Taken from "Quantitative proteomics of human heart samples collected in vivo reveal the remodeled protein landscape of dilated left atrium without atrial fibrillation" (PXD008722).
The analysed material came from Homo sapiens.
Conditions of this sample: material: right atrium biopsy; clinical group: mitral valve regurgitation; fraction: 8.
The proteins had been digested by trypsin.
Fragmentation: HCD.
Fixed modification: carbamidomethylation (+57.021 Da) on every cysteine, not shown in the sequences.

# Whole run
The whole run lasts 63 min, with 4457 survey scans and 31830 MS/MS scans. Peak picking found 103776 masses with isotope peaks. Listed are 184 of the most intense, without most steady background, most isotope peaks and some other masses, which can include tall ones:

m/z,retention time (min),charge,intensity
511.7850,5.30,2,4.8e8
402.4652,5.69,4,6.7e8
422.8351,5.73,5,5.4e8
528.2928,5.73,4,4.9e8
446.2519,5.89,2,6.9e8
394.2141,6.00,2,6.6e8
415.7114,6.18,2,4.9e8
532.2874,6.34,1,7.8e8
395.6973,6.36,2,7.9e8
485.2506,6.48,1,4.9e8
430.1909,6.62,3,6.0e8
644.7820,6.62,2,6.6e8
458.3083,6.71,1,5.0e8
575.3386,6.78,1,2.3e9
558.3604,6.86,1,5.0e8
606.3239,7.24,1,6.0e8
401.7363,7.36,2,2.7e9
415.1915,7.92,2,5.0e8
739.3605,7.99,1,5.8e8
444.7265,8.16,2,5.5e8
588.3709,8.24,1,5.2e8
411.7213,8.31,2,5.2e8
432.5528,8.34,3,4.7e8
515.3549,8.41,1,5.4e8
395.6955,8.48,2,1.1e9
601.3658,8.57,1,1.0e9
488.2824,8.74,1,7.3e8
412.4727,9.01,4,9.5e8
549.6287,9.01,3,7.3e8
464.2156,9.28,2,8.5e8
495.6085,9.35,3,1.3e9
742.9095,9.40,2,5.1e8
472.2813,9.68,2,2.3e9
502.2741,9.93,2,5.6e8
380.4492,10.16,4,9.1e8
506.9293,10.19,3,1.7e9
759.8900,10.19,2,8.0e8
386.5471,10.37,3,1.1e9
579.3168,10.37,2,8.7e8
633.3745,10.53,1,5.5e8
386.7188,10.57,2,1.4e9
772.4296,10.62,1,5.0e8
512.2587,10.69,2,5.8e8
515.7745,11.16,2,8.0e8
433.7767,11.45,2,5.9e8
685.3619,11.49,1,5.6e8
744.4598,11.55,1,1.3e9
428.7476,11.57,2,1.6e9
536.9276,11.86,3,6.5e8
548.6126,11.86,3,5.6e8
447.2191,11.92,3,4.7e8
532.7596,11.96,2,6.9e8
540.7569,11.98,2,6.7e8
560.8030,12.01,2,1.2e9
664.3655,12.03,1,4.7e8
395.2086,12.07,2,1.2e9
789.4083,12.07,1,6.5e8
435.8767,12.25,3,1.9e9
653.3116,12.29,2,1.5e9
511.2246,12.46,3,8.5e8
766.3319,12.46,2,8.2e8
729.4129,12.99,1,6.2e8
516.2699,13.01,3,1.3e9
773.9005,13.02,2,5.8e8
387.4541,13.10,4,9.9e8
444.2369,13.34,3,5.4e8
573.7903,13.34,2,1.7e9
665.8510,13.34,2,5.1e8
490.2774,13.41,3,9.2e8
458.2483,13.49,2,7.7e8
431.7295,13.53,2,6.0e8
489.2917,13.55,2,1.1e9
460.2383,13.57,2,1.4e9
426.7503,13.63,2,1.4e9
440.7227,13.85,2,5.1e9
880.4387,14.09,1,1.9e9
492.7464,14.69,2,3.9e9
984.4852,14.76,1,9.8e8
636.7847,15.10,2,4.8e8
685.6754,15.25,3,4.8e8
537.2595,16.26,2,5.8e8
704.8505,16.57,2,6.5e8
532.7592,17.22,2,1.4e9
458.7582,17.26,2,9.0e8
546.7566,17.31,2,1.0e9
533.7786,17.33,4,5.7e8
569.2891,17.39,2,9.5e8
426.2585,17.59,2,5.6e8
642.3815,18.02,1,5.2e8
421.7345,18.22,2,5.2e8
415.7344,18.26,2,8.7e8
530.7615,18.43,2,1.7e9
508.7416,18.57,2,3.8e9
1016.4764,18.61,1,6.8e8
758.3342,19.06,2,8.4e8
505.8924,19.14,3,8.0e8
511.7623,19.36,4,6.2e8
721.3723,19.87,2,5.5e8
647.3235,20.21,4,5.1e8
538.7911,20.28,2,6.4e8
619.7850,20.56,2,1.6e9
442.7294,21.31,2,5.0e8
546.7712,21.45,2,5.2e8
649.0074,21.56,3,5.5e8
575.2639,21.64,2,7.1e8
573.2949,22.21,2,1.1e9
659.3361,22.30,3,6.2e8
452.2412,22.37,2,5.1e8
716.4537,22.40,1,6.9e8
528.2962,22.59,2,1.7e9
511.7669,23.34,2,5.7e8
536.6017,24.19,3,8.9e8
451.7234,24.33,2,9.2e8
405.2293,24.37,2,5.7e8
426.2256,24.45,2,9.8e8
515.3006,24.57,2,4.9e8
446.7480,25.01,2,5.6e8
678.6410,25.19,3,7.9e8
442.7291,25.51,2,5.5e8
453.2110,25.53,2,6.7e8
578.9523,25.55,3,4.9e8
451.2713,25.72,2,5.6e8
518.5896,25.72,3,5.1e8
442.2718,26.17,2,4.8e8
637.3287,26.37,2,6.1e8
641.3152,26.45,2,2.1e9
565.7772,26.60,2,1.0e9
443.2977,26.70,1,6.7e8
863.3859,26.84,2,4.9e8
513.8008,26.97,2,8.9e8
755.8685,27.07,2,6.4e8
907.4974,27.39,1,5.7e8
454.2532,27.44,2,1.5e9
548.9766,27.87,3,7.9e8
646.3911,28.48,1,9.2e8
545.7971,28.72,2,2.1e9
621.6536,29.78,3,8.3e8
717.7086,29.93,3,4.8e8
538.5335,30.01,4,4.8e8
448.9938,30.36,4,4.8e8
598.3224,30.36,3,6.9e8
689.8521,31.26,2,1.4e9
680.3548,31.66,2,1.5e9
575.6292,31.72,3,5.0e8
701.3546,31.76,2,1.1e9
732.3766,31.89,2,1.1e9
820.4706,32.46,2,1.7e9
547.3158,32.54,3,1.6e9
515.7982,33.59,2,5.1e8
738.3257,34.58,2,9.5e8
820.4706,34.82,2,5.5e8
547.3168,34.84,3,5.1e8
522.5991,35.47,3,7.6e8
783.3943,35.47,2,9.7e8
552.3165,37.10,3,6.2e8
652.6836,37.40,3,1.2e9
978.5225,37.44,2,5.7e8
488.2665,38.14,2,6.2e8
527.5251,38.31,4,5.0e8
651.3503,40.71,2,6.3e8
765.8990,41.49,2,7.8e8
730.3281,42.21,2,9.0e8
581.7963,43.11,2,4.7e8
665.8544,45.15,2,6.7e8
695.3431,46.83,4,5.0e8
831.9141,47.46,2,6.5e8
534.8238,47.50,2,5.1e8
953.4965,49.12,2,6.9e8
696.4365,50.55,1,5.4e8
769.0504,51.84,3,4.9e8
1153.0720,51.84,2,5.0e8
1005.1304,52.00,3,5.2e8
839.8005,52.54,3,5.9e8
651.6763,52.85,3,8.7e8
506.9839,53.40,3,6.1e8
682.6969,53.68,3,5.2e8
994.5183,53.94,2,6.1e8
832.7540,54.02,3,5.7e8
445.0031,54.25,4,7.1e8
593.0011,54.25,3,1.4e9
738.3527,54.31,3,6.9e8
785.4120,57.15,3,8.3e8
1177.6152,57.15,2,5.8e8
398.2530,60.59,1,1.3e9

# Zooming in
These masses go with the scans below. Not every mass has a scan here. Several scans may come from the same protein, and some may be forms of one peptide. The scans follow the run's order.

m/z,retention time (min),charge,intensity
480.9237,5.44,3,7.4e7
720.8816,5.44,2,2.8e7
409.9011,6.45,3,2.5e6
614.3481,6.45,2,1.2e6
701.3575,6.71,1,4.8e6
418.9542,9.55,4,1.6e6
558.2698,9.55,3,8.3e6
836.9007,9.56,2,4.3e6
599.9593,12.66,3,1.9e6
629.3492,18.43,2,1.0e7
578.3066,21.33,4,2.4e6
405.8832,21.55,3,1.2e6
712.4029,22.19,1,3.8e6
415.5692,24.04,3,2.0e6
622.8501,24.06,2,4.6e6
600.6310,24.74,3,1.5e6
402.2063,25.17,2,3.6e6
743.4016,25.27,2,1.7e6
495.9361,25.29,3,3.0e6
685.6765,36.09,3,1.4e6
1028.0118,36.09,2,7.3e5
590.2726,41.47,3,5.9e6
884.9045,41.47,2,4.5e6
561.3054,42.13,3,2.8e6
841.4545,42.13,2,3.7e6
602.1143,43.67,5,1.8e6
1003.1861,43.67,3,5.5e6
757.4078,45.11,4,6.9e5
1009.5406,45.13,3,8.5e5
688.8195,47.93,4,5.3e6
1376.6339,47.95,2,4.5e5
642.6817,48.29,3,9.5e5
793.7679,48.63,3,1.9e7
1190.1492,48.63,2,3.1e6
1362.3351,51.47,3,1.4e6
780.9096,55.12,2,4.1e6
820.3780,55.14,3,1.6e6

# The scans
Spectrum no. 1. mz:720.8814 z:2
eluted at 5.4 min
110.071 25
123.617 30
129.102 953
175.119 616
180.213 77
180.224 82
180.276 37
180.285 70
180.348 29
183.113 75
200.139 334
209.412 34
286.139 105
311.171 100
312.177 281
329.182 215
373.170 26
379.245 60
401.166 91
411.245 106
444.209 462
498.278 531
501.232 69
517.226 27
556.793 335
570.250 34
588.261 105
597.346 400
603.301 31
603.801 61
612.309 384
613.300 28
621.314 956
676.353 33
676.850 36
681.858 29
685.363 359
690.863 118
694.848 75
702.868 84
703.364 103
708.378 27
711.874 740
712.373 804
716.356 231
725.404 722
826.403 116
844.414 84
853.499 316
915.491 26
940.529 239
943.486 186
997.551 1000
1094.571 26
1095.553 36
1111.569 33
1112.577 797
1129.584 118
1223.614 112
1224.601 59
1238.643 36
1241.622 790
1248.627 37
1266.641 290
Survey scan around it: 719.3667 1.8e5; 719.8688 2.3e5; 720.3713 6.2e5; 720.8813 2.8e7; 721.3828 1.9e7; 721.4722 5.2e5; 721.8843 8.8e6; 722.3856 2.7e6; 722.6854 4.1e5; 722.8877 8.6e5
Matched peaks: 175.119 y1 +R; 312.177 y2 +H; 411.245 y3 +V; 498.278 y4 +S; 597.346 y5 +V; 725.404 y6 +Q; 853.499 y7 +K; 940.529 y8 +S; 997.551 y9 +G; 1112.577 y10 +D; 556.793 y10^2+; 1241.622 y11 +E; 621.314 y11^2+; 685.363 y12^2+ +K; 200.139 b2 +AK; 329.182 b3 +E; 444.209 b4 +D; 501.232 b5 +G; 588.261 b6 +S; 716.356 b7 +K; 844.414 b8 +Q; 943.486 b9 +V; 1129.584 b11 +SV; 1266.641 b12 +H; 708.378 y6-NH3; 1094.571 y10-H2O; 1095.553 y10-NH3; 1223.614 y11-H2O; 1224.601 y11-NH3; 612.309 y11-H2O^2+; 676.353 y12-H2O^2+; 676.850 y12-NH3^2+; 183.113 b2-NH3; 311.171 b3-H2O; 570.250 b6-H2O; 826.403 b8-H2O; 1111.569 b11-H2O; 1248.627 b12-H2O; 915.491 a9; 1238.643 a12; 711.874 parent-H2O^2+; 712.373 parent-NH3^2+; 373.170 internal-KED; 110.071 imm H
Best candidate: AKEDGSKQVSVHR
Estimated probability: 99%
Alternatives: -
From: Mitochondrial import inner membrane translocase subunit Tim21 (TIMM21, Q9BVV7)

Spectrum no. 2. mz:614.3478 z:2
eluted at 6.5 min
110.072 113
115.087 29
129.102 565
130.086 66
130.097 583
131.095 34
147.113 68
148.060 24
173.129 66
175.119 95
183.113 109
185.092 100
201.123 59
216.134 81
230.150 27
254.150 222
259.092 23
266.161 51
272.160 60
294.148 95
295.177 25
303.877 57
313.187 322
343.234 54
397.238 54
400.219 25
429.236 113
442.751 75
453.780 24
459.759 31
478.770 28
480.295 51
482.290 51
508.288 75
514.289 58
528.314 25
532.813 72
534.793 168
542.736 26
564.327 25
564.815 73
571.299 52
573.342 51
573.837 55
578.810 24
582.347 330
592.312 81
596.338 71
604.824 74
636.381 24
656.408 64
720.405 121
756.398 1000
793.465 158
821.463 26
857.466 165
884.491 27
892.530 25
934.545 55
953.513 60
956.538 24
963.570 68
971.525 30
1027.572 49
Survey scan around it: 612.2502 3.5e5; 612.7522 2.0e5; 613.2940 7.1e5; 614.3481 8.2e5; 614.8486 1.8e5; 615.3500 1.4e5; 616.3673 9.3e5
Matched peaks: 147.113 y1 +K; 294.148 y2 +M(ox); 592.312 y5 +ANI; 720.405 y6 +K; 857.466 y7 +H; 429.236 y7^2+; 956.538 y8 +V; 478.770 y8^2+; 1027.572 y9 +A; 514.289 y9^2+; 564.815 y10^2+ +T; 201.123 b2 +VT; 272.160 b3 +A; 508.288 b5 +VH; 636.381 b6 +K; 821.463 b8 +AN; 934.545 b9 +I; 129.102 y1-H2O; 130.086 y1-NH3; 230.150 y2-CH4SO; 343.234 y3-CH4SO; 528.314 y5-CH4SO; 656.408 y6-CH4SO; 397.238 y7-CH4SO^2+; 892.530 y8-CH4SO; 963.570 y9-CH4SO; 482.290 y9-CH4SO^2+; 532.813 y10-CH4SO^2+; 183.113 b2-H2O; 254.150 b3-H2O; 173.129 a2; 480.295 a5; 793.465 a8; 582.347 parent-CH4SO^2+; 110.072 imm H
Best candidate: VTAVHKANIM(ox)K
Estimated probability: 99%
Alternatives: -
From: Isocitrate dehydrogenase [NAD] subunit beta, mitochondrial (IDH3B, O43837) (or a close relative)

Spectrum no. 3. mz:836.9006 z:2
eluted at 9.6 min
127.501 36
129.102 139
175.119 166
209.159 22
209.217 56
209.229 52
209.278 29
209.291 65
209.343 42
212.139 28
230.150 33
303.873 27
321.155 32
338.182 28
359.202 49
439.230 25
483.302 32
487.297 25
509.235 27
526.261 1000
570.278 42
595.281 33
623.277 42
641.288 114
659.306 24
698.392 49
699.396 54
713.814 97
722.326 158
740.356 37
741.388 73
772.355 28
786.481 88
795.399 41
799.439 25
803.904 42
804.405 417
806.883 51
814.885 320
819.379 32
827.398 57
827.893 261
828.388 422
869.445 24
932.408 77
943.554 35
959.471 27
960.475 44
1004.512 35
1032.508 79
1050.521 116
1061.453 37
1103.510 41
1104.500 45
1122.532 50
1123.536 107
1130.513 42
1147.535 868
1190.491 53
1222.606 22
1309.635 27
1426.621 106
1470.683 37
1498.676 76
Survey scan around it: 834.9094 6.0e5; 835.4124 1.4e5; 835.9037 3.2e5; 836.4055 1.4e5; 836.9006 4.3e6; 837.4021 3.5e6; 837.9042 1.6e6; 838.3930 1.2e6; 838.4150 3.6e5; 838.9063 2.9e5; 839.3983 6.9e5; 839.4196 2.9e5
Matched peaks: 175.119 y1 +R; 338.182 y2 +Y; 439.230 y3 +T; 526.261 y4 +S; 641.288 y5 +N(deam); 932.408 y7 +QY; 1061.453 y8 +E; 1190.491 y9 +E; 722.326 y11^2+ +PR; 230.150 b2 +TK; 483.302 b4 +PR; 741.388 b6 +EE; 869.445 b7 +Q; 1032.508 b8 +Y; 1147.535 b9 +N(deam); 1498.676 b12 +STY; 321.155 y2-NH3; 509.235 y4-NH3; 623.277 y5-H2O; 1426.621 y11-NH3; 713.814 y11-NH3^2+; 212.139 b2-H2O; 1130.513 b9-NH3; 659.306 b11-H2O^2+; 1004.512 a8; 1470.683 a12; 827.893 parent-H2O^2+; 828.388 parent-NH3^2+
Best candidate: TKPREEQYN(deam)STYR
Estimated probability: 99%
Alternatives: -
From: Immunoglobulin gamma-1 heavy chain (P0DOX5) (or a close relative)

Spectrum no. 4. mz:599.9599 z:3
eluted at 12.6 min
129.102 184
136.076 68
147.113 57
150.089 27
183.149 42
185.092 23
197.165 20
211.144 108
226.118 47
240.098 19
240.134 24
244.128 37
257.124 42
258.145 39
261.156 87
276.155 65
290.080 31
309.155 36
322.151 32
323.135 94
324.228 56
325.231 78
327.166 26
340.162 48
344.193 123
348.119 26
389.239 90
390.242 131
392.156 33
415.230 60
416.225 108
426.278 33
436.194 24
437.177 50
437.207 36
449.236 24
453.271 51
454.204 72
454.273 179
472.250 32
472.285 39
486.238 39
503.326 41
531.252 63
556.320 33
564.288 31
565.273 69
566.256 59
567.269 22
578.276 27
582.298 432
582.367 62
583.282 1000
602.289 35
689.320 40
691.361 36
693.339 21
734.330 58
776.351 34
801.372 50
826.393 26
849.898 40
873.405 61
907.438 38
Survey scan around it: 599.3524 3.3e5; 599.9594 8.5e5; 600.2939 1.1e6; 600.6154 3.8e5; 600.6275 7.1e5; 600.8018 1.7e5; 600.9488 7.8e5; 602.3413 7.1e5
Matched peaks: 416.225 y4; 531.252 y5 +N(deam); 602.289 y6 +A; 689.320 y7 +S; 776.351 y8 +S; 873.405 y9 +P; 437.207 y9^2+; 693.339 y14^2+; 801.372 y16^2+ +SE; 849.898 y17^2+ +P; 257.124 y5-H2O^2+
Best candidate: VPSEGPKETPSSAN(deam)GPSR
Estimated probability: 90%
Alternatives: -
From: BAG family molecular chaperone regulator 3 (BAG3, O95817)

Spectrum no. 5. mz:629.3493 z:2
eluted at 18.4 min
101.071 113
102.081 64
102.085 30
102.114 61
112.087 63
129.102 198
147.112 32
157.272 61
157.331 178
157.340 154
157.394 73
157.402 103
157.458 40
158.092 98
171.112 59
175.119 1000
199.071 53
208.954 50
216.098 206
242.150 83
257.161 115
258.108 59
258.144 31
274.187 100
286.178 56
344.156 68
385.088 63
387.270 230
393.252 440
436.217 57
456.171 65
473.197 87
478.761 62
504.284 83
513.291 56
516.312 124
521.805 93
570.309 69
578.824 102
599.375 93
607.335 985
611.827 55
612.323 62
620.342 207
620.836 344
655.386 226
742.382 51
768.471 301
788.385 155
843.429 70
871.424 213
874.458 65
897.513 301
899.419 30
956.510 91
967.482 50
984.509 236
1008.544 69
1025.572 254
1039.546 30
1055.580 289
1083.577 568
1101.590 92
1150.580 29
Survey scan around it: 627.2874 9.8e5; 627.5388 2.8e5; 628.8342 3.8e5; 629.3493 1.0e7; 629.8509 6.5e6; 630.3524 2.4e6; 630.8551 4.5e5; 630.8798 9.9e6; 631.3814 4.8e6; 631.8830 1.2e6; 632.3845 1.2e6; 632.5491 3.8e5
Matched peaks: 175.119 y1 +R; 274.187 y2 +V; 387.270 y3 +I; 516.312 y4 +E; 393.252 y6^2+ +IR; 521.805 y8^2+ +QE; 578.824 y9^2+ +N; 216.098 b2 +TN; 344.156 b3 +Q; 473.197 b4 +E; 742.382 b6 +IR; 871.424 b7 +E; 436.217 b7^2+; 984.509 b8 +I; 1083.577 b9 +V; 158.092 y1-NH3; 257.161 y2-NH3; 655.386 y5-NH3; 768.471 y6-NH3; 897.513 y7-NH3; 1025.572 y8-NH3; 513.291 y8-NH3^2+; 570.309 y9-NH3^2+; 199.071 b2-NH3; 456.171 b4-NH3; 967.482 b8-NH3; 843.429 a7; 956.510 a8; 1055.580 a9; 620.342 parent-H2O^2+; 620.836 parent-NH3^2+; 258.108 internal-QE; 101.071 imm Q; 112.087 imm R-NH3
Best candidate: TNQEIREIVR
Estimated probability: 99%
Alternatives: -
From: Annexin A7 (ANXA7, P20073)

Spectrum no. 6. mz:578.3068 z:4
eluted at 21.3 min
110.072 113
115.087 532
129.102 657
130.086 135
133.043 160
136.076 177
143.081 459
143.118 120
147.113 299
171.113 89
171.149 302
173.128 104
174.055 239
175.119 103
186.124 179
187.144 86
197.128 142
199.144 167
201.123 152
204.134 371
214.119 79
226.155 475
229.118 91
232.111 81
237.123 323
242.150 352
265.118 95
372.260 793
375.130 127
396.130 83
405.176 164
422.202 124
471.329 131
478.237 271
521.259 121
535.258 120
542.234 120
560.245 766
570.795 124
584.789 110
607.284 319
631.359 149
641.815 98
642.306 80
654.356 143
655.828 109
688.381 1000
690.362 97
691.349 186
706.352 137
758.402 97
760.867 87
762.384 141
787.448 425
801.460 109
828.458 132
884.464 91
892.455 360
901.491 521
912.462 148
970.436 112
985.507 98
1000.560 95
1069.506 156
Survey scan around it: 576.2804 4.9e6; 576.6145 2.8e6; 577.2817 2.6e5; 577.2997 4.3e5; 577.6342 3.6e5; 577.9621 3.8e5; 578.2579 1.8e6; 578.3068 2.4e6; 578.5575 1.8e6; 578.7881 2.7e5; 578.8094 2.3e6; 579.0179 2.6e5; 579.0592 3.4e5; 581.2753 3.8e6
Matched peaks: 147.113 y1 +K; 372.260 y3 +PK; 471.329 y4 +V; 631.359 y5 +C; 688.381 y6 +G; 787.448 y7 +V; 901.491 y8 +N; 1000.560 y9 +V; 985.507 y18^2+; 690.362 y19^3+ +V; 143.081 b2 +AA; 242.150 b3 +V; 655.828 b13^2+; 762.384 b15^2+ +VN; 129.102 y1-H2O; 130.086 y1-NH3; 884.464 y8-NH3; 912.462 y17-NH3^2+; 115.087 a2; 143.118 internal-AV-CO; 171.113 internal-AV; 171.149 internal-VV-CO; 186.124 internal-VN-CO; 197.128 internal-VP; 199.144 internal-VV; 201.123 internal-VE-CO; 214.119 internal-VN; 226.155 internal-PK; 229.118 internal-VE; 110.072 imm H; 133.043 imm C(cam)
Best candidate: AAVVESHKLGGTCVNVGCVPKK
Estimated probability: 99%
Alternatives: -
From: Glutathione reductase, mitochondrial (GSR, P00390)

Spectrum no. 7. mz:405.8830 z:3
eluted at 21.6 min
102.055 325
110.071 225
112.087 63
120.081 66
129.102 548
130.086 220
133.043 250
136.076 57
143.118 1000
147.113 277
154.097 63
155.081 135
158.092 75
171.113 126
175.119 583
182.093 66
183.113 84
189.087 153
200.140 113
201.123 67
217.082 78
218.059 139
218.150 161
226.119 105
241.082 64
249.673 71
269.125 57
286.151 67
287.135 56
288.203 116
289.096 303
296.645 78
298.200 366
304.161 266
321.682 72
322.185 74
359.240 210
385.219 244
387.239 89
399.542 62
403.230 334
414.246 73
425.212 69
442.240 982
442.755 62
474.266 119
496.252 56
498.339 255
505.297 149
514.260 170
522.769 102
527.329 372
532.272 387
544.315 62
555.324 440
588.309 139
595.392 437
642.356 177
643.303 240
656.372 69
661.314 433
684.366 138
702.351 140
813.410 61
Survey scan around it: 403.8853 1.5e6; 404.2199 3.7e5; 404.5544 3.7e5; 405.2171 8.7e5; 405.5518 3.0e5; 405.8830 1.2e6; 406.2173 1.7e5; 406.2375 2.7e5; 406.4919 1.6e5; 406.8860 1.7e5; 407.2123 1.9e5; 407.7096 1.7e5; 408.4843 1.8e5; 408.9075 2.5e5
Matched peaks: 175.119 y1 +R; 304.161 y2 +E; 403.230 y3 +V; 532.272 y4 +E; 661.314 y5 +E; 385.219 b3 +RLD; 442.240 b4 +G; 555.324 b5 +I; 684.366 b6 +E; 813.410 b7 +E; 158.092 y1-NH3; 286.151 y2-H2O; 287.135 y2-NH3; 514.260 y4-H2O; 643.303 y5-H2O; 425.212 b4-NH3; 414.246 a4; 527.329 a5; 656.372 a6; 102.055 imm E; 112.087 imm R-NH3
Best candidate: RLDGIEEVER
Estimated probability: 99%
Alternatives: -
From: Filamin-A-interacting protein 1 (FILIP1, Q7Z7B0)

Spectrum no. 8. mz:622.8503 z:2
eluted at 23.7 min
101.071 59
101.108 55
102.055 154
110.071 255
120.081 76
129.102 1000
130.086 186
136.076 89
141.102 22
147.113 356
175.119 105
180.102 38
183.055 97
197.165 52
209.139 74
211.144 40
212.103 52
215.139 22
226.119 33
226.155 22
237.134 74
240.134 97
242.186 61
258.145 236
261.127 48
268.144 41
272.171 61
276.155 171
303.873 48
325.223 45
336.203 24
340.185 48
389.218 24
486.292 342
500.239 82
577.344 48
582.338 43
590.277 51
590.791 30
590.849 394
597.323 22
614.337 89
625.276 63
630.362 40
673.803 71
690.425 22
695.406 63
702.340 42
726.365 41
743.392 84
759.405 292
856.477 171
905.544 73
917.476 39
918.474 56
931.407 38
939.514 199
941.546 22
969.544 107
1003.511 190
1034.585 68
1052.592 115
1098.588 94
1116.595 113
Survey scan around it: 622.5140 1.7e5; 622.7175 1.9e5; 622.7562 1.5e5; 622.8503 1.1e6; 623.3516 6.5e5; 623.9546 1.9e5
Matched peaks: 147.113 y1 +K; 276.155 y2 +E; 486.292 y4 +PL; 743.392 y6 +QE; 1003.511 y8 +M(ox)L; 1116.595 y9 +L; 242.186 b2 +KL; 389.218 b3 +M(ox); 630.362 b5 +LQ; 759.405 b6 +E; 969.544 b8 +PL; 1098.588 b9 +E; 129.102 y1-H2O; 130.086 y1-NH3; 258.145 y2-H2O; 597.323 y5-H2O; 726.365 y6-NH3; 939.514 y8-CH4SO; 1052.592 y9-CH4SO; 325.223 b3-CH4SO; 695.406 b6-CH4SO; 905.544 b8-CH4SO; 1034.585 b9-CH4SO; 101.108 a1; 941.546 a8; 590.849 parent-CH4SO^2+; 614.337 parent-NH3^2+; 340.185 internal-EPL; 101.071 imm Q; 102.055 imm E
Best candidate: KLM(ox)LQEPLEK
Estimated probability: 99%
Alternatives: -
From: Cytochrome c oxidase assembly protein COX19 (COX19, Q49B96)

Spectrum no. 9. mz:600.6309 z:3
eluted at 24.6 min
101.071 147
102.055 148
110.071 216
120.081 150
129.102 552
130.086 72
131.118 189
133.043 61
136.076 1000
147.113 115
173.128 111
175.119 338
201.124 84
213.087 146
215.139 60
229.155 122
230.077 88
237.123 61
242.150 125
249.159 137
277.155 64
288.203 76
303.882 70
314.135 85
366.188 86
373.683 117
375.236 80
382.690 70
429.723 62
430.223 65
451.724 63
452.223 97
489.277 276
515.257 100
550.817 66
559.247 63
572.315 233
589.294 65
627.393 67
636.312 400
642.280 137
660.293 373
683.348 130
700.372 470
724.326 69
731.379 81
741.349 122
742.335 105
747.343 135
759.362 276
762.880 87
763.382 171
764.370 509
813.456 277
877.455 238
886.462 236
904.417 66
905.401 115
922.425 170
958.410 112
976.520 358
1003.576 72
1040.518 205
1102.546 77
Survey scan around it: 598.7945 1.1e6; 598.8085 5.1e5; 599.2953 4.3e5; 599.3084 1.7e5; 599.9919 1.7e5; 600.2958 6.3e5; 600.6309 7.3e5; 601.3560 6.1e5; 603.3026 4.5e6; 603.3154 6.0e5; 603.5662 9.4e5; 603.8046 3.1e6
Matched peaks: 175.119 y1 +R; 288.203 y2 +L; 375.236 y3 +S; 489.277 y4 +N; 636.312 y5 +M(ox); 764.370 y6 +Q; 382.690 y6^2+; 877.455 y7 +L; 1040.518 y8 +Y; 230.077 b2 +DN; 559.247 b5 +SKN; 759.362 b7 +SL; 922.425 b8 +Y; 572.315 y5-CH4SO; 700.372 y6-CH4SO; 747.343 y6-NH3; 373.683 y6-H2O^2+; 813.456 y7-CH4SO; 430.223 y7-H2O^2+; 976.520 y8-CH4SO; 741.349 b7-H2O; 742.335 b7-NH3; 904.417 b8-H2O; 905.401 b8-NH3; 173.128 internal-SL-CO; 201.124 internal-SL; 242.150 internal-LQ; 249.159 internal-LY-CO; 277.155 internal-LY; 101.071 imm Q; 136.076 imm Y
Best candidate: DNSKNSLYLQM(ox)NSLR at M+1
Estimated probability: 99%
Alternatives: -
From: Immunoglobulin heavy variable 3-43D (IGHV3-43D, P0DP04) (or a close relative)

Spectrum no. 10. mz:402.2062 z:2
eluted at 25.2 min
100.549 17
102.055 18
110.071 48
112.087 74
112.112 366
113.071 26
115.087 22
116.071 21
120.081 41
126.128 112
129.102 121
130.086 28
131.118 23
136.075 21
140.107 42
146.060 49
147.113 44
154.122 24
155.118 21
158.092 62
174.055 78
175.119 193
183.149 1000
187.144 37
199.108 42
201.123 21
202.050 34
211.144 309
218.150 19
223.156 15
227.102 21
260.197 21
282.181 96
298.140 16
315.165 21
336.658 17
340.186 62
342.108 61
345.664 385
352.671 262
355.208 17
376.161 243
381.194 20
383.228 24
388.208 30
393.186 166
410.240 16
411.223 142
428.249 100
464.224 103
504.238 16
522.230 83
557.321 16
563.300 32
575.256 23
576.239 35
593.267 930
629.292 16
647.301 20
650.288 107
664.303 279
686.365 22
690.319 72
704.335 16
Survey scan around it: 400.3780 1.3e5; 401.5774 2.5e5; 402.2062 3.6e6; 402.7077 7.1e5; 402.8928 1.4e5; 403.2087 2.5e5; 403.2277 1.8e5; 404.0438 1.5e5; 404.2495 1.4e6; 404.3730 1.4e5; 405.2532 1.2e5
Matched peaks: 175.119 y1 +R; 393.186 y3 +M(ox)A; 522.230 y4 +E; 593.267 y5 +A; 690.319 y6 +P; 345.664 y6^2+; 211.144 b2 +IP; 282.181 b3 +A; 411.223 b4 +E; 629.292 b6 +M(ox)A; 158.092 y1-NH3; 376.161 y3-NH3; 575.256 y5-H2O; 576.239 y5-NH3; 336.658 y6-H2O^2+; 183.149 a2; 383.228 a4; 298.140 internal-PAE; 102.055 imm E; 112.087 imm R-NH3
Best candidate: IPAEM(ox)AR
Estimated probability: 90%
Alternatives: -
From: Myotonin-protein kinase (DMPK, Q09013)

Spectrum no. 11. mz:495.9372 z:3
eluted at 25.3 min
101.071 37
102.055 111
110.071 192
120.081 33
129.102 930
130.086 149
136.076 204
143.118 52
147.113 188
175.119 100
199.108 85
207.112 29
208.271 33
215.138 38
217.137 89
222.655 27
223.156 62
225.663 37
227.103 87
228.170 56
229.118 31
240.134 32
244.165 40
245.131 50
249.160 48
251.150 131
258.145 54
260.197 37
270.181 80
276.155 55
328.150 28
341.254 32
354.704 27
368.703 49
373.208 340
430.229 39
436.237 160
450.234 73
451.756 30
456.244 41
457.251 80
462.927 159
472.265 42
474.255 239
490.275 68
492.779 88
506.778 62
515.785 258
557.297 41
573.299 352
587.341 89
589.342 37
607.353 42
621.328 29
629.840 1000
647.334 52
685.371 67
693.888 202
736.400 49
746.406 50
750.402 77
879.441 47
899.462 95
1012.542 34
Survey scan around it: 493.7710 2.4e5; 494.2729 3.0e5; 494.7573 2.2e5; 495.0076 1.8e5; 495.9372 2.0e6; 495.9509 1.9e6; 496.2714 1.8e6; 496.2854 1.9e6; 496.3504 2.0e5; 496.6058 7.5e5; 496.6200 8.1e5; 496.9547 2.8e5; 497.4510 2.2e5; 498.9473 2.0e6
Matched peaks: 147.113 y1 +K; 276.155 y2 +E; 373.208 y3 +P; 474.255 y4 +T; 587.341 y5 +I; 750.402 y6 +Y; 879.441 y7 +E; 251.150 b2 +HL; 607.353 b5 +KVE; 736.400 b6 +E; 368.703 b6^2+; 899.462 b7 +Y; 450.234 b7^2+; 1012.542 b8 +I; 506.778 b8^2+; 557.297 b9^2+ +T; 129.102 y1-H2O; 130.086 y1-NH3; 258.145 y2-H2O; 456.244 y4-H2O; 229.118 y4-NH3^2+; 589.342 b5-H2O; 223.156 a2; 328.150 internal-TPE; 341.254 internal-LKV; 102.055 imm E; 110.071 imm H; 136.076 imm Y
Best candidate: HLKVEEYITPEK
Estimated probability: 99%
Alternatives: -
From: Lipoyl synthase, mitochondrial (LIAS, O43766)

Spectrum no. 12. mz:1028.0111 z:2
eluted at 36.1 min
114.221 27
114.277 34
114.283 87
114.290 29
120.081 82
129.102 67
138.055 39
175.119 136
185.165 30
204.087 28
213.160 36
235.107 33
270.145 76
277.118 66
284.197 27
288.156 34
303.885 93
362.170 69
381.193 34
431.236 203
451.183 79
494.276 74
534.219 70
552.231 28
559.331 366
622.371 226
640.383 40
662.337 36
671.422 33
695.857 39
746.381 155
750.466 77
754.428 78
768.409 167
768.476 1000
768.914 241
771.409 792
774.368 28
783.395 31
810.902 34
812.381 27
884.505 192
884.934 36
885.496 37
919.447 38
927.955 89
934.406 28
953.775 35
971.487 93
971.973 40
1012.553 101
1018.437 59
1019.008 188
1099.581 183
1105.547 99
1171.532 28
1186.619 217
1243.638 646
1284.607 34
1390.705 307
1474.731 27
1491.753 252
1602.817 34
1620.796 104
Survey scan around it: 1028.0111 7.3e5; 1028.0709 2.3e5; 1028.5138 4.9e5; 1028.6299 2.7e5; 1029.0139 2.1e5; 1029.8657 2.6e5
Matched peaks: 175.119 y1 +R; 431.236 y4 +GAQ; 559.331 y5 +K; 771.409 y7 +PD; 1012.553 y9 +QL; 1099.581 y10 +S; 1186.619 y11 +S; 1243.638 y12 +G; 1390.705 y13 +F; 695.857 y13^2+; 1491.753 y14 +T; 746.381 y14^2+; 1620.796 y15 +E; 810.902 y15^2+; 927.955 y17^2+ +SF; 288.156 b3 +ISS; 812.381 b7; 1171.532 b11; 1284.607 b12 +L; 1474.731 y14-NH3; 919.447 y17-NH3^2+; 270.145 b3-H2O; 1019.008 parent-H2O^2+; 235.107 internal-SF; 277.118 internal-FE; 451.183 internal-SSFE; 120.081 imm F
Best candidate: ISSFETFGSSQLPDKGAQR
Estimated probability: 99%
Alternatives: -
From: Pro-interleukin-16 (IL16, Q14005)

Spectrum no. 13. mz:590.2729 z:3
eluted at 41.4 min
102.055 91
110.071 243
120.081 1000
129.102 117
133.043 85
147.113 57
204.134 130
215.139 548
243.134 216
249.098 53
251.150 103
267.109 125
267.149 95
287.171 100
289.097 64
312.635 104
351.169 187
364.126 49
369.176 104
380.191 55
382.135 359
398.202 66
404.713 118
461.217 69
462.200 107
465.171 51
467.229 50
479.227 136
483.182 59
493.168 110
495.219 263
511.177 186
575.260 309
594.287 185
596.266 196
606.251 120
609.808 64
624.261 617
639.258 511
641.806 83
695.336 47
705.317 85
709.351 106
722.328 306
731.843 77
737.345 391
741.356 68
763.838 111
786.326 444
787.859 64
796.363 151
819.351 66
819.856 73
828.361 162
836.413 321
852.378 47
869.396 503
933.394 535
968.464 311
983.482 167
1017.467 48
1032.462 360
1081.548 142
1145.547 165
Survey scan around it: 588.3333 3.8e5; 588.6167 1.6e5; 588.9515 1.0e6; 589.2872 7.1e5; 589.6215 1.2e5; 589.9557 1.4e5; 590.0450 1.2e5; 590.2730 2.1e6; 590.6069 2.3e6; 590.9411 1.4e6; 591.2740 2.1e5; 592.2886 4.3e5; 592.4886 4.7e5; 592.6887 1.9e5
Matched peaks: 147.113 y1 +K; 204.134 y2 +G; 351.169 y3 +M(ox); 479.227 y4 +Q; 639.258 y5 +C; 786.326 y6 +F; 933.394 y7 +F; 1032.462 y8 +V; 1145.547 y9 +L; 641.806 y10^2+ +H; 763.838 y12^2+ +DE; 828.361 y13^2+ +E; 243.134 b2 +LE; 624.261 b5 +DEH; 312.635 b5^2+; 737.345 b6 +L; 369.176 b6^2+; 836.413 b7 +V; 983.482 b8 +F; 129.102 y1-H2O; 287.171 y3-CH4SO; 461.217 y4-H2O; 462.200 y4-NH3; 575.260 y5-CH4SO; 722.328 y6-CH4SO; 869.396 y7-CH4SO; 968.464 y8-CH4SO; 1081.548 y9-CH4SO; 609.808 y10-CH4SO^2+; 731.843 y12-CH4SO^2+; 796.363 y13-CH4SO^2+; 819.351 y13-H2O^2+; 819.856 y13-NH3^2+; 606.251 b5-H2O; 215.139 a2; 596.266 a5; 709.351 a6; 249.098 internal-EH-H2O; 251.150 internal-HL; 267.109 internal-EH; 289.097 internal-CQ; 364.126 internal-DEH-H2O; 380.191 internal-EHL; 382.135 internal-DEH; 495.219 internal-DEHL; 511.177 internal-EDEH; 102.055 imm E; 110.071 imm H; 120.081 imm F; 133.043 imm C(cam)
Best candidate: LEDEHLVFFCQM(ox)GK
Estimated probability: 99%
Alternatives: -
From: Thiosulfate:glutathione sulfurtransferase (TSTD1, Q8NFU3)

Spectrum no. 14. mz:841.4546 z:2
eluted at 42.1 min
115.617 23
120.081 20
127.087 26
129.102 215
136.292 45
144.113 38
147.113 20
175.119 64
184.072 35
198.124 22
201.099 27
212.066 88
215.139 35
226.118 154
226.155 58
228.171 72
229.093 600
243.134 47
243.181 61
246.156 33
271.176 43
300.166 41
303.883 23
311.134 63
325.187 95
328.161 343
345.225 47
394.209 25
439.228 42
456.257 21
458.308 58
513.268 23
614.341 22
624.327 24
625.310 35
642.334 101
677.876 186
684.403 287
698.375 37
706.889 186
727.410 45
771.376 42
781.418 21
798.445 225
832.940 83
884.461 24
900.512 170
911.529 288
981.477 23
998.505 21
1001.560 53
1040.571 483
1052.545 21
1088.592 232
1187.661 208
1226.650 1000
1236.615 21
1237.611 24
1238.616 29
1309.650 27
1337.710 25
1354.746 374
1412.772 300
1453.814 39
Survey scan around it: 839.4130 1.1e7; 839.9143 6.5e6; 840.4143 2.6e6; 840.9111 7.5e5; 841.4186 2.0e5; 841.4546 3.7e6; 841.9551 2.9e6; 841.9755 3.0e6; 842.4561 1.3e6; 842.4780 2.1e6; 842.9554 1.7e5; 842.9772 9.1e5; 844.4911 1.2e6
Matched peaks: 175.119 y1 +R; 246.156 y2 +A; 345.225 y3 +V; 458.308 y4 +I; 684.403 y6 +PE; 798.445 y7 +N; 911.529 y8 +L; 1040.571 y9 +E; 1226.650 y10 +W; 1354.746 y11 +K; 677.876 y11^2+; 1453.814 y12 +V; 727.410 y12^2+; 229.093 b2 +NN; 328.161 b3 +V; 456.257 b4 +K; 642.334 b5 +W; 771.376 b6 +E; 884.461 b7 +L; 998.505 b8 +N; 781.418 y7-NH3; 212.066 b2-NH3; 311.134 b3-NH3; 439.228 b4-NH3; 624.327 b5-H2O; 625.310 b5-NH3; 981.477 b8-NH3; 201.099 a2; 300.166 a3; 614.341 a5; 832.940 parent-NH3^2+; 215.139 internal-EL-CO; 228.171 internal-VK; 243.134 internal-EL; 325.187 internal-LNP
Best candidate: NNVKWELNPEIVAR
Estimated probability: 99%
Alternatives: -
From: Large ribosomal subunit protein bL9m (MRPL9, Q9BYD2)

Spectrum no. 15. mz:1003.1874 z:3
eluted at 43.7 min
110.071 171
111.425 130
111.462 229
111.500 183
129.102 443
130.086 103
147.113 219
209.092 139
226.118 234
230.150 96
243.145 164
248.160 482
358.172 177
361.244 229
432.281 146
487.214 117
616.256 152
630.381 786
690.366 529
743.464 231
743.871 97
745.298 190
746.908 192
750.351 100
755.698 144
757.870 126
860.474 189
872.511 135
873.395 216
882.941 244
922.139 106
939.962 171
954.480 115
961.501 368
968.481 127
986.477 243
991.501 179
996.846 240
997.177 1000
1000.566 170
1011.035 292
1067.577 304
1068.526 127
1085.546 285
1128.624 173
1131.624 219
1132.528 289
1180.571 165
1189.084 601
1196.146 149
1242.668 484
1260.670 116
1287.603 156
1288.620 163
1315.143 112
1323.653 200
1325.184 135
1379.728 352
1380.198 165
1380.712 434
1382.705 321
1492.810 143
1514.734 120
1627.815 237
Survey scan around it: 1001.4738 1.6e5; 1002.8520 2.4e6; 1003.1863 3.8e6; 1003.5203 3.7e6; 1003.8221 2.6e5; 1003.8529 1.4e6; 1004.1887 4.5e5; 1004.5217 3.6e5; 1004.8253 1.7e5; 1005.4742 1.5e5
Matched peaks: 147.113 y1 +K; 248.160 y2 +T; 361.244 y3 +L; 432.281 y4 +A; 630.381 y6 +PT; 743.464 y7 +L; 872.511 y8 +E; 1000.566 y9 +Q; 1128.624 y10 +Q; 1242.668 y11 +N; 1379.728 y12 +H; 690.366 y12^2+; 1492.810 y13 +L; 746.908 y13^2+; 860.474 y15^2+ +NI; 961.501 y17^2+ +SN(deam); 1011.035 y18^2+ +V; 1067.577 y19^2+ +L; 1131.624 y20^2+ +K; 1196.146 y21^2+ +E; 1260.670 y22^2+ +E; 1325.184 y23^2+ +E; 1382.705 y24^2+ +D; 922.139 y24^3+; 243.145 b2 +NK; 358.172 b3 +D; 487.214 b4 +E; 616.256 b5 +E; 745.298 b6 +E; 873.395 b7 +K; 986.477 b8 +L; 1085.546 b9 +V; 1287.603 b11 +SN(deam); 1514.734 b13 +NI; 757.870 b13^2+; 1627.815 b14 +L; 882.941 b15^2+ +H; 939.962 b16^2+ +N; 1189.084 b20^2+; 1323.653 b23^2+ +PTA; 1380.198 b24^2+ +L; 129.102 y1-H2O; 130.086 y1-NH3; 230.150 y2-H2O; 226.118 b2-NH3; 1068.526 b9-NH3; 1180.571 b20-NH3^2+; 1315.143 b23-NH3^2+; 996.846 parent-H2O^3+; 997.177 parent-NH3^3+; 110.071 imm H
Best candidate: NKDEEEKLVSN(deam)NILHNQQELPTALTK at M+1
Estimated probability: 90%
Alternatives: -
From: Reticulon-4 (RTN4, Q9NQC3)

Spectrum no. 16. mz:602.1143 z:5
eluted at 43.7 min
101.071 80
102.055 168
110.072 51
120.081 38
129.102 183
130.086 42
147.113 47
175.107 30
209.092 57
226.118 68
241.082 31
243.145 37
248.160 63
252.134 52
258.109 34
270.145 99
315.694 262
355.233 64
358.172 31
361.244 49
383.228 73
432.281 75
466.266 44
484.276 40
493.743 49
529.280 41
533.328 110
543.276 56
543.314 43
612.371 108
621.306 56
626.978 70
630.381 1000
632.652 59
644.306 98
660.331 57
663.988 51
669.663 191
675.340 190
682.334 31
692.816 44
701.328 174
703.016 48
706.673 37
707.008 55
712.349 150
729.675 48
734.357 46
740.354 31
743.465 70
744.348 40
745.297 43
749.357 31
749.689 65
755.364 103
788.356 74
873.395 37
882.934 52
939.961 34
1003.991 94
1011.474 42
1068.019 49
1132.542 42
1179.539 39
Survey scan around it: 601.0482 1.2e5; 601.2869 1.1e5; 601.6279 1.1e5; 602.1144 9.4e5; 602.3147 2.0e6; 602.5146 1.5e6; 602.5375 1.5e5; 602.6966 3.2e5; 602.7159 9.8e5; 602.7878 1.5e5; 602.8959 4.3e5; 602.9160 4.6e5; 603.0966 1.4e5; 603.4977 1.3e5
Matched peaks: 147.113 y1 +K; 248.160 y2 +T; 361.244 y3 +L; 432.281 y4 +A; 533.328 y5 +T; 630.381 y6 +P; 315.694 y6^2+; 743.465 y7 +L; 243.145 b2 +NK; 358.172 b3 +D; 745.297 b6 +EEE; 873.395 b7 +K; 493.743 b8^2+ +L; 543.276 b9^2+ +V; 644.306 b11^2+ +SN(deam); 701.328 b12^2+ +N; 882.934 b15^2+ +ILH; 939.961 b16^2+ +N; 626.978 b16^3+; 1003.991 b17^2+ +Q; 669.663 b17^3+; 1068.019 b18^2+ +Q; 712.349 b18^3+; 1132.542 b19^2+ +E; 755.364 b19^3+; 129.102 y1-H2O; 130.086 y1-NH3; 612.371 y6-H2O; 226.118 b2-NH3; 692.816 b12-NH3^2+; 749.357 b13-NH3^2+; 252.134 internal-PTA-H2O; 258.109 internal-QE; 270.145 internal-PTA; 383.228 internal-LPTA; 484.276 internal-PTALT; 101.071 imm Q; 102.055 imm E; 110.072 imm H
Best candidate: NKDEEEKLVSN(deam)NILHNQQELPTALTK
Estimated probability: 80%
Alternatives: NKDEEEKLVSNN(deam)ILHNQQELPTALTK 15%
Same sequence; the site is what is uncertain.
From: Reticulon-4 (RTN4, Q9NQC3)

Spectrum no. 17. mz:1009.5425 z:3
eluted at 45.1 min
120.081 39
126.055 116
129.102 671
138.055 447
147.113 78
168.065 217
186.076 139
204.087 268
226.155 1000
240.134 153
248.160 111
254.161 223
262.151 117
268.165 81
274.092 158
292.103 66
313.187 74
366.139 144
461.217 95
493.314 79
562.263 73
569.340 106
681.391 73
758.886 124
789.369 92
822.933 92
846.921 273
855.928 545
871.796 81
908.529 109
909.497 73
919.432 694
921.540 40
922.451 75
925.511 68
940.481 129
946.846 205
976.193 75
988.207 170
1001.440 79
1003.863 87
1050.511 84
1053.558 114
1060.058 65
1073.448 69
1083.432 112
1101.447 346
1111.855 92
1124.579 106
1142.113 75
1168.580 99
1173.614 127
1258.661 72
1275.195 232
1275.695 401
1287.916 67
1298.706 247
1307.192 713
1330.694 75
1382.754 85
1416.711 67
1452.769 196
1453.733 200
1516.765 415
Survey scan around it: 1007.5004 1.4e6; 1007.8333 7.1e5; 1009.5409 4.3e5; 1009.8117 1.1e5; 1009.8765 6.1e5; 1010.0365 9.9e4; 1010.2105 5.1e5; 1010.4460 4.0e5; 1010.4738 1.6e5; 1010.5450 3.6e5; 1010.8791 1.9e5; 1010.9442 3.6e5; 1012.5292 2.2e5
Matched peaks: 147.113 y1 +K; 248.160 y2 +T; 922.451 y8; 1050.511 y9 +Q; 1516.765 y13; 758.886 y13^2+; 822.933 y14^2+ +K; 1173.614 y21^2+; 1258.661 y23^2+ +AV; 1307.192 y24^2+ +P; 946.846 y26^3+ +PK; 681.391 b7; 909.497 b9 +VE; 1382.754 b14; 129.102 y1-H2O; 1452.769 y13-CH4SO; 1275.195 y24-CH4SO^2+; 988.207 parent-CH4SO^3+; 1003.863 parent-NH3^3+; 268.165 internal-PAV; 313.187 internal-SPK; 493.314 internal-PKPAV; 1275.695 y24-CH4SO^2+ isotope
Best candidate: TSPKPAVVETVTTAKPQQIQALM(ox)DEVTK
Estimated probability: 90%
Alternatives: -
From: Methionine--tRNA ligase, cytoplasmic (MARS1, P56192)

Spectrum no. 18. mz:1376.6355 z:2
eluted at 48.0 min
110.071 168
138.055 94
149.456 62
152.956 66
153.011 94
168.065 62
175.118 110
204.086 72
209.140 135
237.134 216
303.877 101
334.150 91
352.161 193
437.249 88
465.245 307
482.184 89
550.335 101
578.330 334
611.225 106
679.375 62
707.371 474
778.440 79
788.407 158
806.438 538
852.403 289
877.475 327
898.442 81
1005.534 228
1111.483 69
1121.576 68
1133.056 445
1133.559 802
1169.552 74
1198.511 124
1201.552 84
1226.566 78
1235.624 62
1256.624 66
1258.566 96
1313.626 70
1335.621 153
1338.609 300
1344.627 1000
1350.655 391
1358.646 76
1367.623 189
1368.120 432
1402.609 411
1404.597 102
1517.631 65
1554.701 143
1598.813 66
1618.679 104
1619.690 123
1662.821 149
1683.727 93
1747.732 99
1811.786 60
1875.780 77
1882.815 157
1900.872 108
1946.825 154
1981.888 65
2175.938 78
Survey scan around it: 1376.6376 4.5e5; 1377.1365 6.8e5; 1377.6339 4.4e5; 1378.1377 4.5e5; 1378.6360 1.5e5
Matched peaks: 175.118 y1 +R; 482.184 y3 +M(ox)C; 611.225 y4 +E; 852.403 y6 +LK; 1111.483 y9 +GSD; 1198.511 y10 +S; 1402.609 y12 +GF; 1517.631 y13 +D; 1618.679 y14 +T; 1747.732 y15 +E; 1875.780 y16 +Q; 1946.825 y17 +A; 1258.566 y22^2+; 237.134 b2 +HV; 352.161 b3 +D; 465.245 b4 +L; 578.330 b5 +L; 707.371 b6 +E; 806.438 b7 +V; 877.475 b8 +A; 1005.534 b9 +Q; 1235.624 b11 +ET; 1350.655 b12 +D; 788.407 y6-CH4SO; 1338.609 y12-CH4SO; 1683.727 y15-CH4SO; 1811.786 y16-CH4SO; 1882.815 y17-CH4SO; 1981.888 y18-CH4SO; 1226.566 y22-CH4SO^2+; 334.150 b3-H2O; 209.140 a2; 437.249 a4; 550.335 a5; 679.375 a6; 778.440 a7; 1344.627 parent-CH4SO^2+; 1367.623 parent-H2O^2+; 1368.120 parent-NH3^2+; 110.071 imm H; 1619.690 y14 isotope
Best candidate: HVDLLEVAQETDGFSGSDLKEM(ox)CR
Estimated probability: 99%
Alternatives: -
From: Outer mitochondrial transmembrane helix translocase (ATAD1, Q8NBU5)

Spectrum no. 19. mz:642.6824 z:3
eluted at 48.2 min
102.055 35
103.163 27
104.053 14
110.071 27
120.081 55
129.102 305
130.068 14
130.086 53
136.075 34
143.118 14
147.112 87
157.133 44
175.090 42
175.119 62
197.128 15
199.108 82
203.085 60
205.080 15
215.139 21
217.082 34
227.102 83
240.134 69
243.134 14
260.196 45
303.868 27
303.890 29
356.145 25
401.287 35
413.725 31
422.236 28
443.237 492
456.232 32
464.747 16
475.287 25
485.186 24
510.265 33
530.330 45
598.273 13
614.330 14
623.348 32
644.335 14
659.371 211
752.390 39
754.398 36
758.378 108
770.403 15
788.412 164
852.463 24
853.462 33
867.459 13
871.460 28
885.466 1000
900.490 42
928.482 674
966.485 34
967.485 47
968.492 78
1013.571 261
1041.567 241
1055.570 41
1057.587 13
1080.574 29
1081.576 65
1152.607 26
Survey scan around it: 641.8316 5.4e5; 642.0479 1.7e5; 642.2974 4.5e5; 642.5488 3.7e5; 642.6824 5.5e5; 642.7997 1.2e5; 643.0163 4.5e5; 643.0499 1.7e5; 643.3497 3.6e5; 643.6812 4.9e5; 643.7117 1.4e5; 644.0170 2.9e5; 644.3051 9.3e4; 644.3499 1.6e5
Matched peaks: 175.119 y1 +R; 401.287 y3 +LL; 530.330 y4 +E; 659.371 y5 +E; 788.412 y6 +E; 885.466 y7 +P; 443.237 y7^2+; 1055.570 y9 +GI; 644.335 b6; 758.378 b7 +N; 871.460 b8 +L; 928.482 b9 +G; 464.747 b9^2+; 1041.567 b10 +I; 770.403 y6-H2O; 867.459 y7-H2O; 754.398 y13-NH3^2+; 456.232 b9-NH3^2+; 900.490 a9; 1013.571 a10; 199.108 internal-PE-CO; 215.139 internal-LE-CO; 227.102 internal-PE; 243.134 internal-LE; 356.145 internal-PEE; 485.186 internal-PEEE; 598.273 internal-PEEEL; 102.055 imm E
Best candidate: ASSRLENLGIPEEELLR
Estimated probability: 99%
Alternatives: -
From: Protein Dr1 (DR1, Q01658)
Probable second peptide in the scan: MALDVEIATYR, charge 2, m/z 641.33; its peaks: 203.085 b2; 510.265 y4; 623.348 y5; 752.390 y6; 966.485 y8

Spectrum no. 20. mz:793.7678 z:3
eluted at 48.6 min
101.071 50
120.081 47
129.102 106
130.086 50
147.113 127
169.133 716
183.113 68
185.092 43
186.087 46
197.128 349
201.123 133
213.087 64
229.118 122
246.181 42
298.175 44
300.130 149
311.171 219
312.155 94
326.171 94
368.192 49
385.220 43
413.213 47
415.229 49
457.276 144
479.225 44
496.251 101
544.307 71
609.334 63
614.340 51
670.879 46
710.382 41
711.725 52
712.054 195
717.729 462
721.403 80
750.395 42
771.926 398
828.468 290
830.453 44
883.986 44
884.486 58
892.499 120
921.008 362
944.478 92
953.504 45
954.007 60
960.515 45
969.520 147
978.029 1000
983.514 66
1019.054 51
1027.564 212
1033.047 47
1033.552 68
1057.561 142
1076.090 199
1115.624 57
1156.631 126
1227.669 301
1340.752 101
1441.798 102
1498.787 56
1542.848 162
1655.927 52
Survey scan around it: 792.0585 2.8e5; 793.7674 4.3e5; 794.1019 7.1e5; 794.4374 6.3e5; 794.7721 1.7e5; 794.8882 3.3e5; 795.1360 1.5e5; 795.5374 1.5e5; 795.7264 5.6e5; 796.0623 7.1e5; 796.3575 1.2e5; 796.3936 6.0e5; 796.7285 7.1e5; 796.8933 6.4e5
Matched peaks: 147.113 y1 +K; 246.181 y2 +V; 457.276 y4 +PN; 544.307 y5 +S; 415.229 y7^2+ +RE; 944.478 y8 +D; 1057.561 y9 +L; 1156.631 y10 +V; 1227.669 y11 +A; 614.340 y11^2+; 1340.752 y12 +I; 670.879 y12^2+; 1441.798 y13 +T; 721.403 y13^2+; 1542.848 y14 +T; 771.926 y14^2+; 1655.927 y15 +I; 828.468 y15^2+; 892.499 y16^2+ +Q; 921.008 y17^2+ +G; 978.029 y18^2+ +N; 1027.564 y19^2+ +V; 1076.090 y20^2+ +P; 717.729 y20^3+; 229.118 b2 +ID; 326.171 b3 +P; 129.102 y1-H2O; 130.086 y1-NH3; 883.986 y16-NH3^2+; 969.520 y18-NH3^2+; 1019.054 y19-NH3^2+; 953.504 b18-NH3^2+; 201.123 a2; 298.175 a3; 169.133 internal-PV-CO; 185.092 internal-SP; 186.087 internal-GQ; 197.128 internal-PV; 213.087 internal-DP; 300.130 internal-NGQ; 311.171 internal-PVN; 312.155 internal-DPV; 368.192 internal-PVNG; 385.220 internal-LDR; 413.213 internal-NGQI; 496.251 internal-PVNGQ; 609.334 internal-PVNGQI; 101.071 imm Q; 884.486 y16-NH3^2+ isotope; 954.007 b18-NH3^2+ isotope
Best candidate: IDPVNGQITTIAVLDRESPNVK
Estimated probability: 99%
Alternatives: -
From: Cadherin-2 (CDH2, P19022)

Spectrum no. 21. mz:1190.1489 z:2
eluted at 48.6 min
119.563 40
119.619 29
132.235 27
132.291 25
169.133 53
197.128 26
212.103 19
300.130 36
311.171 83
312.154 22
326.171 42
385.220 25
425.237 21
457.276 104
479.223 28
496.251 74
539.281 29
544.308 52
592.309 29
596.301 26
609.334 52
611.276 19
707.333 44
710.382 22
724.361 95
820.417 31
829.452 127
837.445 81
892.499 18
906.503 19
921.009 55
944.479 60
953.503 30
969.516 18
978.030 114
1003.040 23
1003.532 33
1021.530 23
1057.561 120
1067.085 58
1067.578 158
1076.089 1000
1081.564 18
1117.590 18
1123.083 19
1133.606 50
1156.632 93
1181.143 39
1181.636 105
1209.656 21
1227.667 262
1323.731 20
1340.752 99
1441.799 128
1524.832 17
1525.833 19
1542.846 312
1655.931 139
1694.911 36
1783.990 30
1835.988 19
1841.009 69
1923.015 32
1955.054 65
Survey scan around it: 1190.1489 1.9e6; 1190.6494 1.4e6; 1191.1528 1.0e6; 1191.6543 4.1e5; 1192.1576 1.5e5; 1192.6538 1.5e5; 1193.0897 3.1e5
Same neutral mass as scan 20, at another charge and at about the same time. The peaks in common include that scan's y12, y13, y14, y15, y16^2+, y17^2+, y18^2+ and y20^2+.
Matched peaks: 457.276 y4; 544.308 y5 +S; 829.452 y7 +RE; 944.479 y8 +D; 1057.561 y9 +L; 1156.632 y10 +V; 1227.667 y11 +A; 1340.752 y12 +I; 1441.799 y13 +T; 1542.846 y14 +T; 1655.931 y15 +I; 1783.990 y16 +Q; 892.499 y16^2+; 1841.009 y17 +G; 921.009 y17^2+; 1955.054 y18 +N; 978.030 y18^2+; 1076.089 y20^2+ +PV; 1133.606 y21^2+ +D; 326.171 b3 +IDP; 425.237 b4 +V; 539.281 b5 +N; 596.301 b6 +G; 724.361 b7 +Q; 837.445 b8 +I; 1835.988 b17; 1923.015 b18 +S; 1209.656 y11-H2O; 1323.731 y12-NH3; 1524.832 y14-H2O; 1525.833 y14-NH3; 969.516 y18-NH3^2+; 1067.085 y20-H2O^2+; 707.333 b7-NH3; 820.417 b8-NH3; 1021.530 b10-H2O; 953.503 b18-NH3^2+; 1181.143 parent-H2O^2+; 1181.636 parent-NH3^2+; 169.133 internal-PV-CO; 197.128 internal-PV; 212.103 internal-PN; 300.130 internal-NGQ; 311.171 internal-PVN; 312.154 internal-DPV; 385.220 internal-LDR; 496.251 internal-PVNGQ; 609.334 internal-PVNGQI
Best candidate: IDPVNGQITTIAVLDRESPNVK
Estimated probability: 99%
Alternatives: -
From: Cadherin-2 (CDH2, P19022)

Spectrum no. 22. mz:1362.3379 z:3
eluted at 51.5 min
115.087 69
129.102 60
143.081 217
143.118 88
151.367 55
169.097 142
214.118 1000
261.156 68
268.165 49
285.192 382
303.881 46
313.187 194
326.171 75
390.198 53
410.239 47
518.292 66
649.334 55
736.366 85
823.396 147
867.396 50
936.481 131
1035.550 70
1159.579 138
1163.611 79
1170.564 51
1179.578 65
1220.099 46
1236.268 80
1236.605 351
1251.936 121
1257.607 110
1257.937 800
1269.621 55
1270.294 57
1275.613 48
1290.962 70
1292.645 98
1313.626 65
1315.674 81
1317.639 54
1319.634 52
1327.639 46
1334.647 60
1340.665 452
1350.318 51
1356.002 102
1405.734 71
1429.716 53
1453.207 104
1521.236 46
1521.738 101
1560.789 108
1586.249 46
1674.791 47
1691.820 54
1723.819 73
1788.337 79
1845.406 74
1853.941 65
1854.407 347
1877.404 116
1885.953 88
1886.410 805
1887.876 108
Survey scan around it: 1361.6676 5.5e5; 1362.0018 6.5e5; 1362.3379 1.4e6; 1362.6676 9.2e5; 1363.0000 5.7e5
Matched peaks: 261.156 y2 +NK; 390.198 y3 +E; 518.292 y4 +K; 649.334 y5 +M; 736.366 y6 +S; 823.396 y7 +S; 936.481 y8 +L; 1035.550 y9 +V; 1163.611 y10 +Q; 1292.645 y11 +E; 1405.734 y12 +L; 1170.564 y20^2+; 1220.099 y21^2+ +V; 1453.207 y25^2+; 1521.738 y26^2+ +H; 1586.249 y27^2+ +E; 1723.819 y29^2+ +FQ; 1788.337 y30^2+ +E; 1886.410 y32^2+ +PV; 1290.962 y33^3+ +V; 143.081 b2 +AA; 214.118 b3 +A; 313.187 b4 +V; 410.239 b5 +P; 1179.578 b11; 1429.716 b13 +HL; 1674.791 b30^2+; 129.102 y1-H2O; 1275.613 y11-NH3; 1691.820 y29-CH4SO^2+; 1854.407 y32-CH4SO^2+; 1877.404 y32-H2O^2+; 115.087 a2; 285.192 a4; 1340.665 parent-CH4SO^3+; 1356.002 parent-H2O^3+; 268.165 internal-AVP; 326.171 internal-PVE
Best candidate: AAAVPVEFQEHHLSEVQN(deam)M(ox)ASEEKLEQVLSSMKENK at M+1
Estimated probability: 65%
Alternatives: AAAVPVEFQEHHLSEVQ(deam)NM(ox)ASEEKLEQVLSSMKENK at M+1 20%
From: Isocitrate dehydrogenase [NAD] subunit beta, mitochondrial (IDH3B, O43837)

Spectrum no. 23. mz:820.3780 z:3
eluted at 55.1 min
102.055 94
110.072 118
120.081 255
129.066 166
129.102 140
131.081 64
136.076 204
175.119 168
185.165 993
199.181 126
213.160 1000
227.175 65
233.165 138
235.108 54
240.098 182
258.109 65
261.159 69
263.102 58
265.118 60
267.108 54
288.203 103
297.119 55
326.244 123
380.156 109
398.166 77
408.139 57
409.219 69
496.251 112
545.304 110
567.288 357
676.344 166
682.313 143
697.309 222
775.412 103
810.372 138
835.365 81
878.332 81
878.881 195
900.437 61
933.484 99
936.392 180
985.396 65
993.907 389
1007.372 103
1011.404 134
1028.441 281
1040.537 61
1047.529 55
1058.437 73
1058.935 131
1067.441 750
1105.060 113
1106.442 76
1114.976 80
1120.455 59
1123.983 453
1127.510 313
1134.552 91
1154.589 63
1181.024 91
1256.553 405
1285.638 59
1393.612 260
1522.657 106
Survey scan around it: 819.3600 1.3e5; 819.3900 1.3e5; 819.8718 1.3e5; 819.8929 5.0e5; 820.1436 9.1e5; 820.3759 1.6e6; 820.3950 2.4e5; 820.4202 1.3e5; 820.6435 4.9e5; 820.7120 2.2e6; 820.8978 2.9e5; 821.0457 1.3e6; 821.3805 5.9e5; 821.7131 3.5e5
Matched peaks: 175.119 y1 +R; 409.219 y3 +SF; 496.251 y4 +S; 567.288 y5 +A; 682.313 y6 +D; 810.372 y7 +Q; 1028.441 y8 +W(diox); 1127.510 y9 +V; 1256.553 y10 +E; 1393.612 y11 +H; 697.309 y11^2+; 1522.657 y12 +E; 835.365 y13^2+ +F; 878.881 y14^2+ +S; 936.392 y15^2+ +D; 993.907 y16^2+ +D; 1067.441 y17^2+ +F; 1123.983 y18^2+ +I; 213.160 b2 +VL; 326.244 b3 +I; 985.396 y16-NH3^2+; 1058.437 y17-H2O^2+; 1058.935 y17-NH3^2+; 1114.976 y18-H2O^2+; 185.165 a2; 199.181 internal-LI-CO; 227.175 internal-LI; 233.165 internal-IF-CO; 235.108 internal-SF; 261.159 internal-IF; 263.102 internal-FD; 267.108 internal-EH; 102.055 imm E; 110.072 imm H; 120.081 imm F
Best candidate: VLIFDDSFEHEVW(diox)QDASSFR
Estimated probability: 90%
Alternatives: -
From: Aspartyl/asparaginyl beta-hydroxylase (ASPH, Q12797)

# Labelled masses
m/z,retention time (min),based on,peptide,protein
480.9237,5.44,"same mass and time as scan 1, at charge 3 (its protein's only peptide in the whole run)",AKEDGSKQVSVHR,TIMM21 (rests on one peptide)
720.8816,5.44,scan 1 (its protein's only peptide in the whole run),AKEDGSKQVSVHR,TIMM21 (rests on one peptide)
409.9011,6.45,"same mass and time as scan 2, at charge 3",VTAVHKANIM(ox)K,IDH3B (or a close relative)
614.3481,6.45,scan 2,VTAVHKANIM(ox)K,IDH3B (or a close relative)
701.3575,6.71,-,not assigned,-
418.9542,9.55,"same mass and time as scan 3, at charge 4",TKPREEQYN(deam)STYR,Immunoglobulin gamma-1 heavy chain (P0DOX5) (or a close relative)
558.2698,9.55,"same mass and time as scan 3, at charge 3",TKPREEQYN(deam)STYR,Immunoglobulin gamma-1 heavy chain (P0DOX5) (or a close relative)
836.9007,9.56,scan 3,TKPREEQYN(deam)STYR,Immunoglobulin gamma-1 heavy chain (P0DOX5) (or a close relative)
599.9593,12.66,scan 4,VPSEGPKETPSSAN(deam)GPSR,BAG3
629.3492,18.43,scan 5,TNQEIREIVR,ANXA7
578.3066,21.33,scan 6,AAVVESHKLGGTCVNVGCVPKK,GSR
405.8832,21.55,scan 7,RLDGIEEVER,FILIP1
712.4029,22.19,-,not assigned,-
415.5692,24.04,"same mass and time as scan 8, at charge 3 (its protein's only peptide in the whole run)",KLM(ox)LQEPLEK,COX19 (rests on one peptide)
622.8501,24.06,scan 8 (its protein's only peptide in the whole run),KLM(ox)LQEPLEK,COX19 (rests on one peptide)
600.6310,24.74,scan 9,DNSKNSLYLQM(ox)NSLR at M+1,IGHV3-43D (or a close relative)
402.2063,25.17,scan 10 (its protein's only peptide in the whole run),IPAEM(ox)AR,DMPK (rests on one peptide)
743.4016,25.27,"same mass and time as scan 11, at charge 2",HLKVEEYITPEK,LIAS
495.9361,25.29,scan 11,HLKVEEYITPEK,LIAS
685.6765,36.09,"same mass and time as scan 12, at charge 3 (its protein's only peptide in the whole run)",ISSFETFGSSQLPDKGAQR,IL16 (rests on one peptide)
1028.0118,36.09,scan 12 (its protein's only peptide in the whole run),ISSFETFGSSQLPDKGAQR,IL16 (rests on one peptide)
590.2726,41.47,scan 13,LEDEHLVFFCQM(ox)GK,TSTD1
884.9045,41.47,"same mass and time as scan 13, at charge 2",LEDEHLVFFCQM(ox)GK,TSTD1
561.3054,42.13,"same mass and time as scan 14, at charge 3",NNVKWELNPEIVAR,MRPL9
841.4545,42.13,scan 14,NNVKWELNPEIVAR,MRPL9
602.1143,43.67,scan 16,NKDEEEKLVSN(deam)NILHNQQELPTALTK (site uncertain),RTN4
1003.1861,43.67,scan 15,NKDEEEKLVSN(deam)NILHNQQELPTALTK at M+1,RTN4
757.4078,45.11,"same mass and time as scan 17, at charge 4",TSPKPAVVETVTTAKPQQIQALM(ox)DEVTK,MARS1
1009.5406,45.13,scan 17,TSPKPAVVETVTTAKPQQIQALM(ox)DEVTK,MARS1
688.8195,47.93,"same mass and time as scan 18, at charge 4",HVDLLEVAQETDGFSGSDLKEM(ox)CR,ATAD1
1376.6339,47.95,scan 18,HVDLLEVAQETDGFSGSDLKEM(ox)CR,ATAD1
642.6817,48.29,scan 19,ASSRLENLGIPEEELLR,DR1
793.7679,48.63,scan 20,IDPVNGQITTIAVLDRESPNVK,CDH2
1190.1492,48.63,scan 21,IDPVNGQITTIAVLDRESPNVK,CDH2
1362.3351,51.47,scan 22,AAAVPVEFQEHHLSEVQN(deam)M(ox)ASEEKLEQVLSSMKENK at M+1 (uncertain),IDH3B
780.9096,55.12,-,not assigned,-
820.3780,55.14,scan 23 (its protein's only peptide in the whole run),VLIFDDSFEHEVW(diox)QDASSFR,ASPH (rests on one peptide)

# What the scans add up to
- Scans 2 and 22: 2 peptides of Isocitrate dehydrogenase [NAD] subunit beta, mitochondrial (IDH3B, O43837). These scans cover residues 73-108 and 213-223 of its 385 residues. 1 of the peptides could also come from a close relative.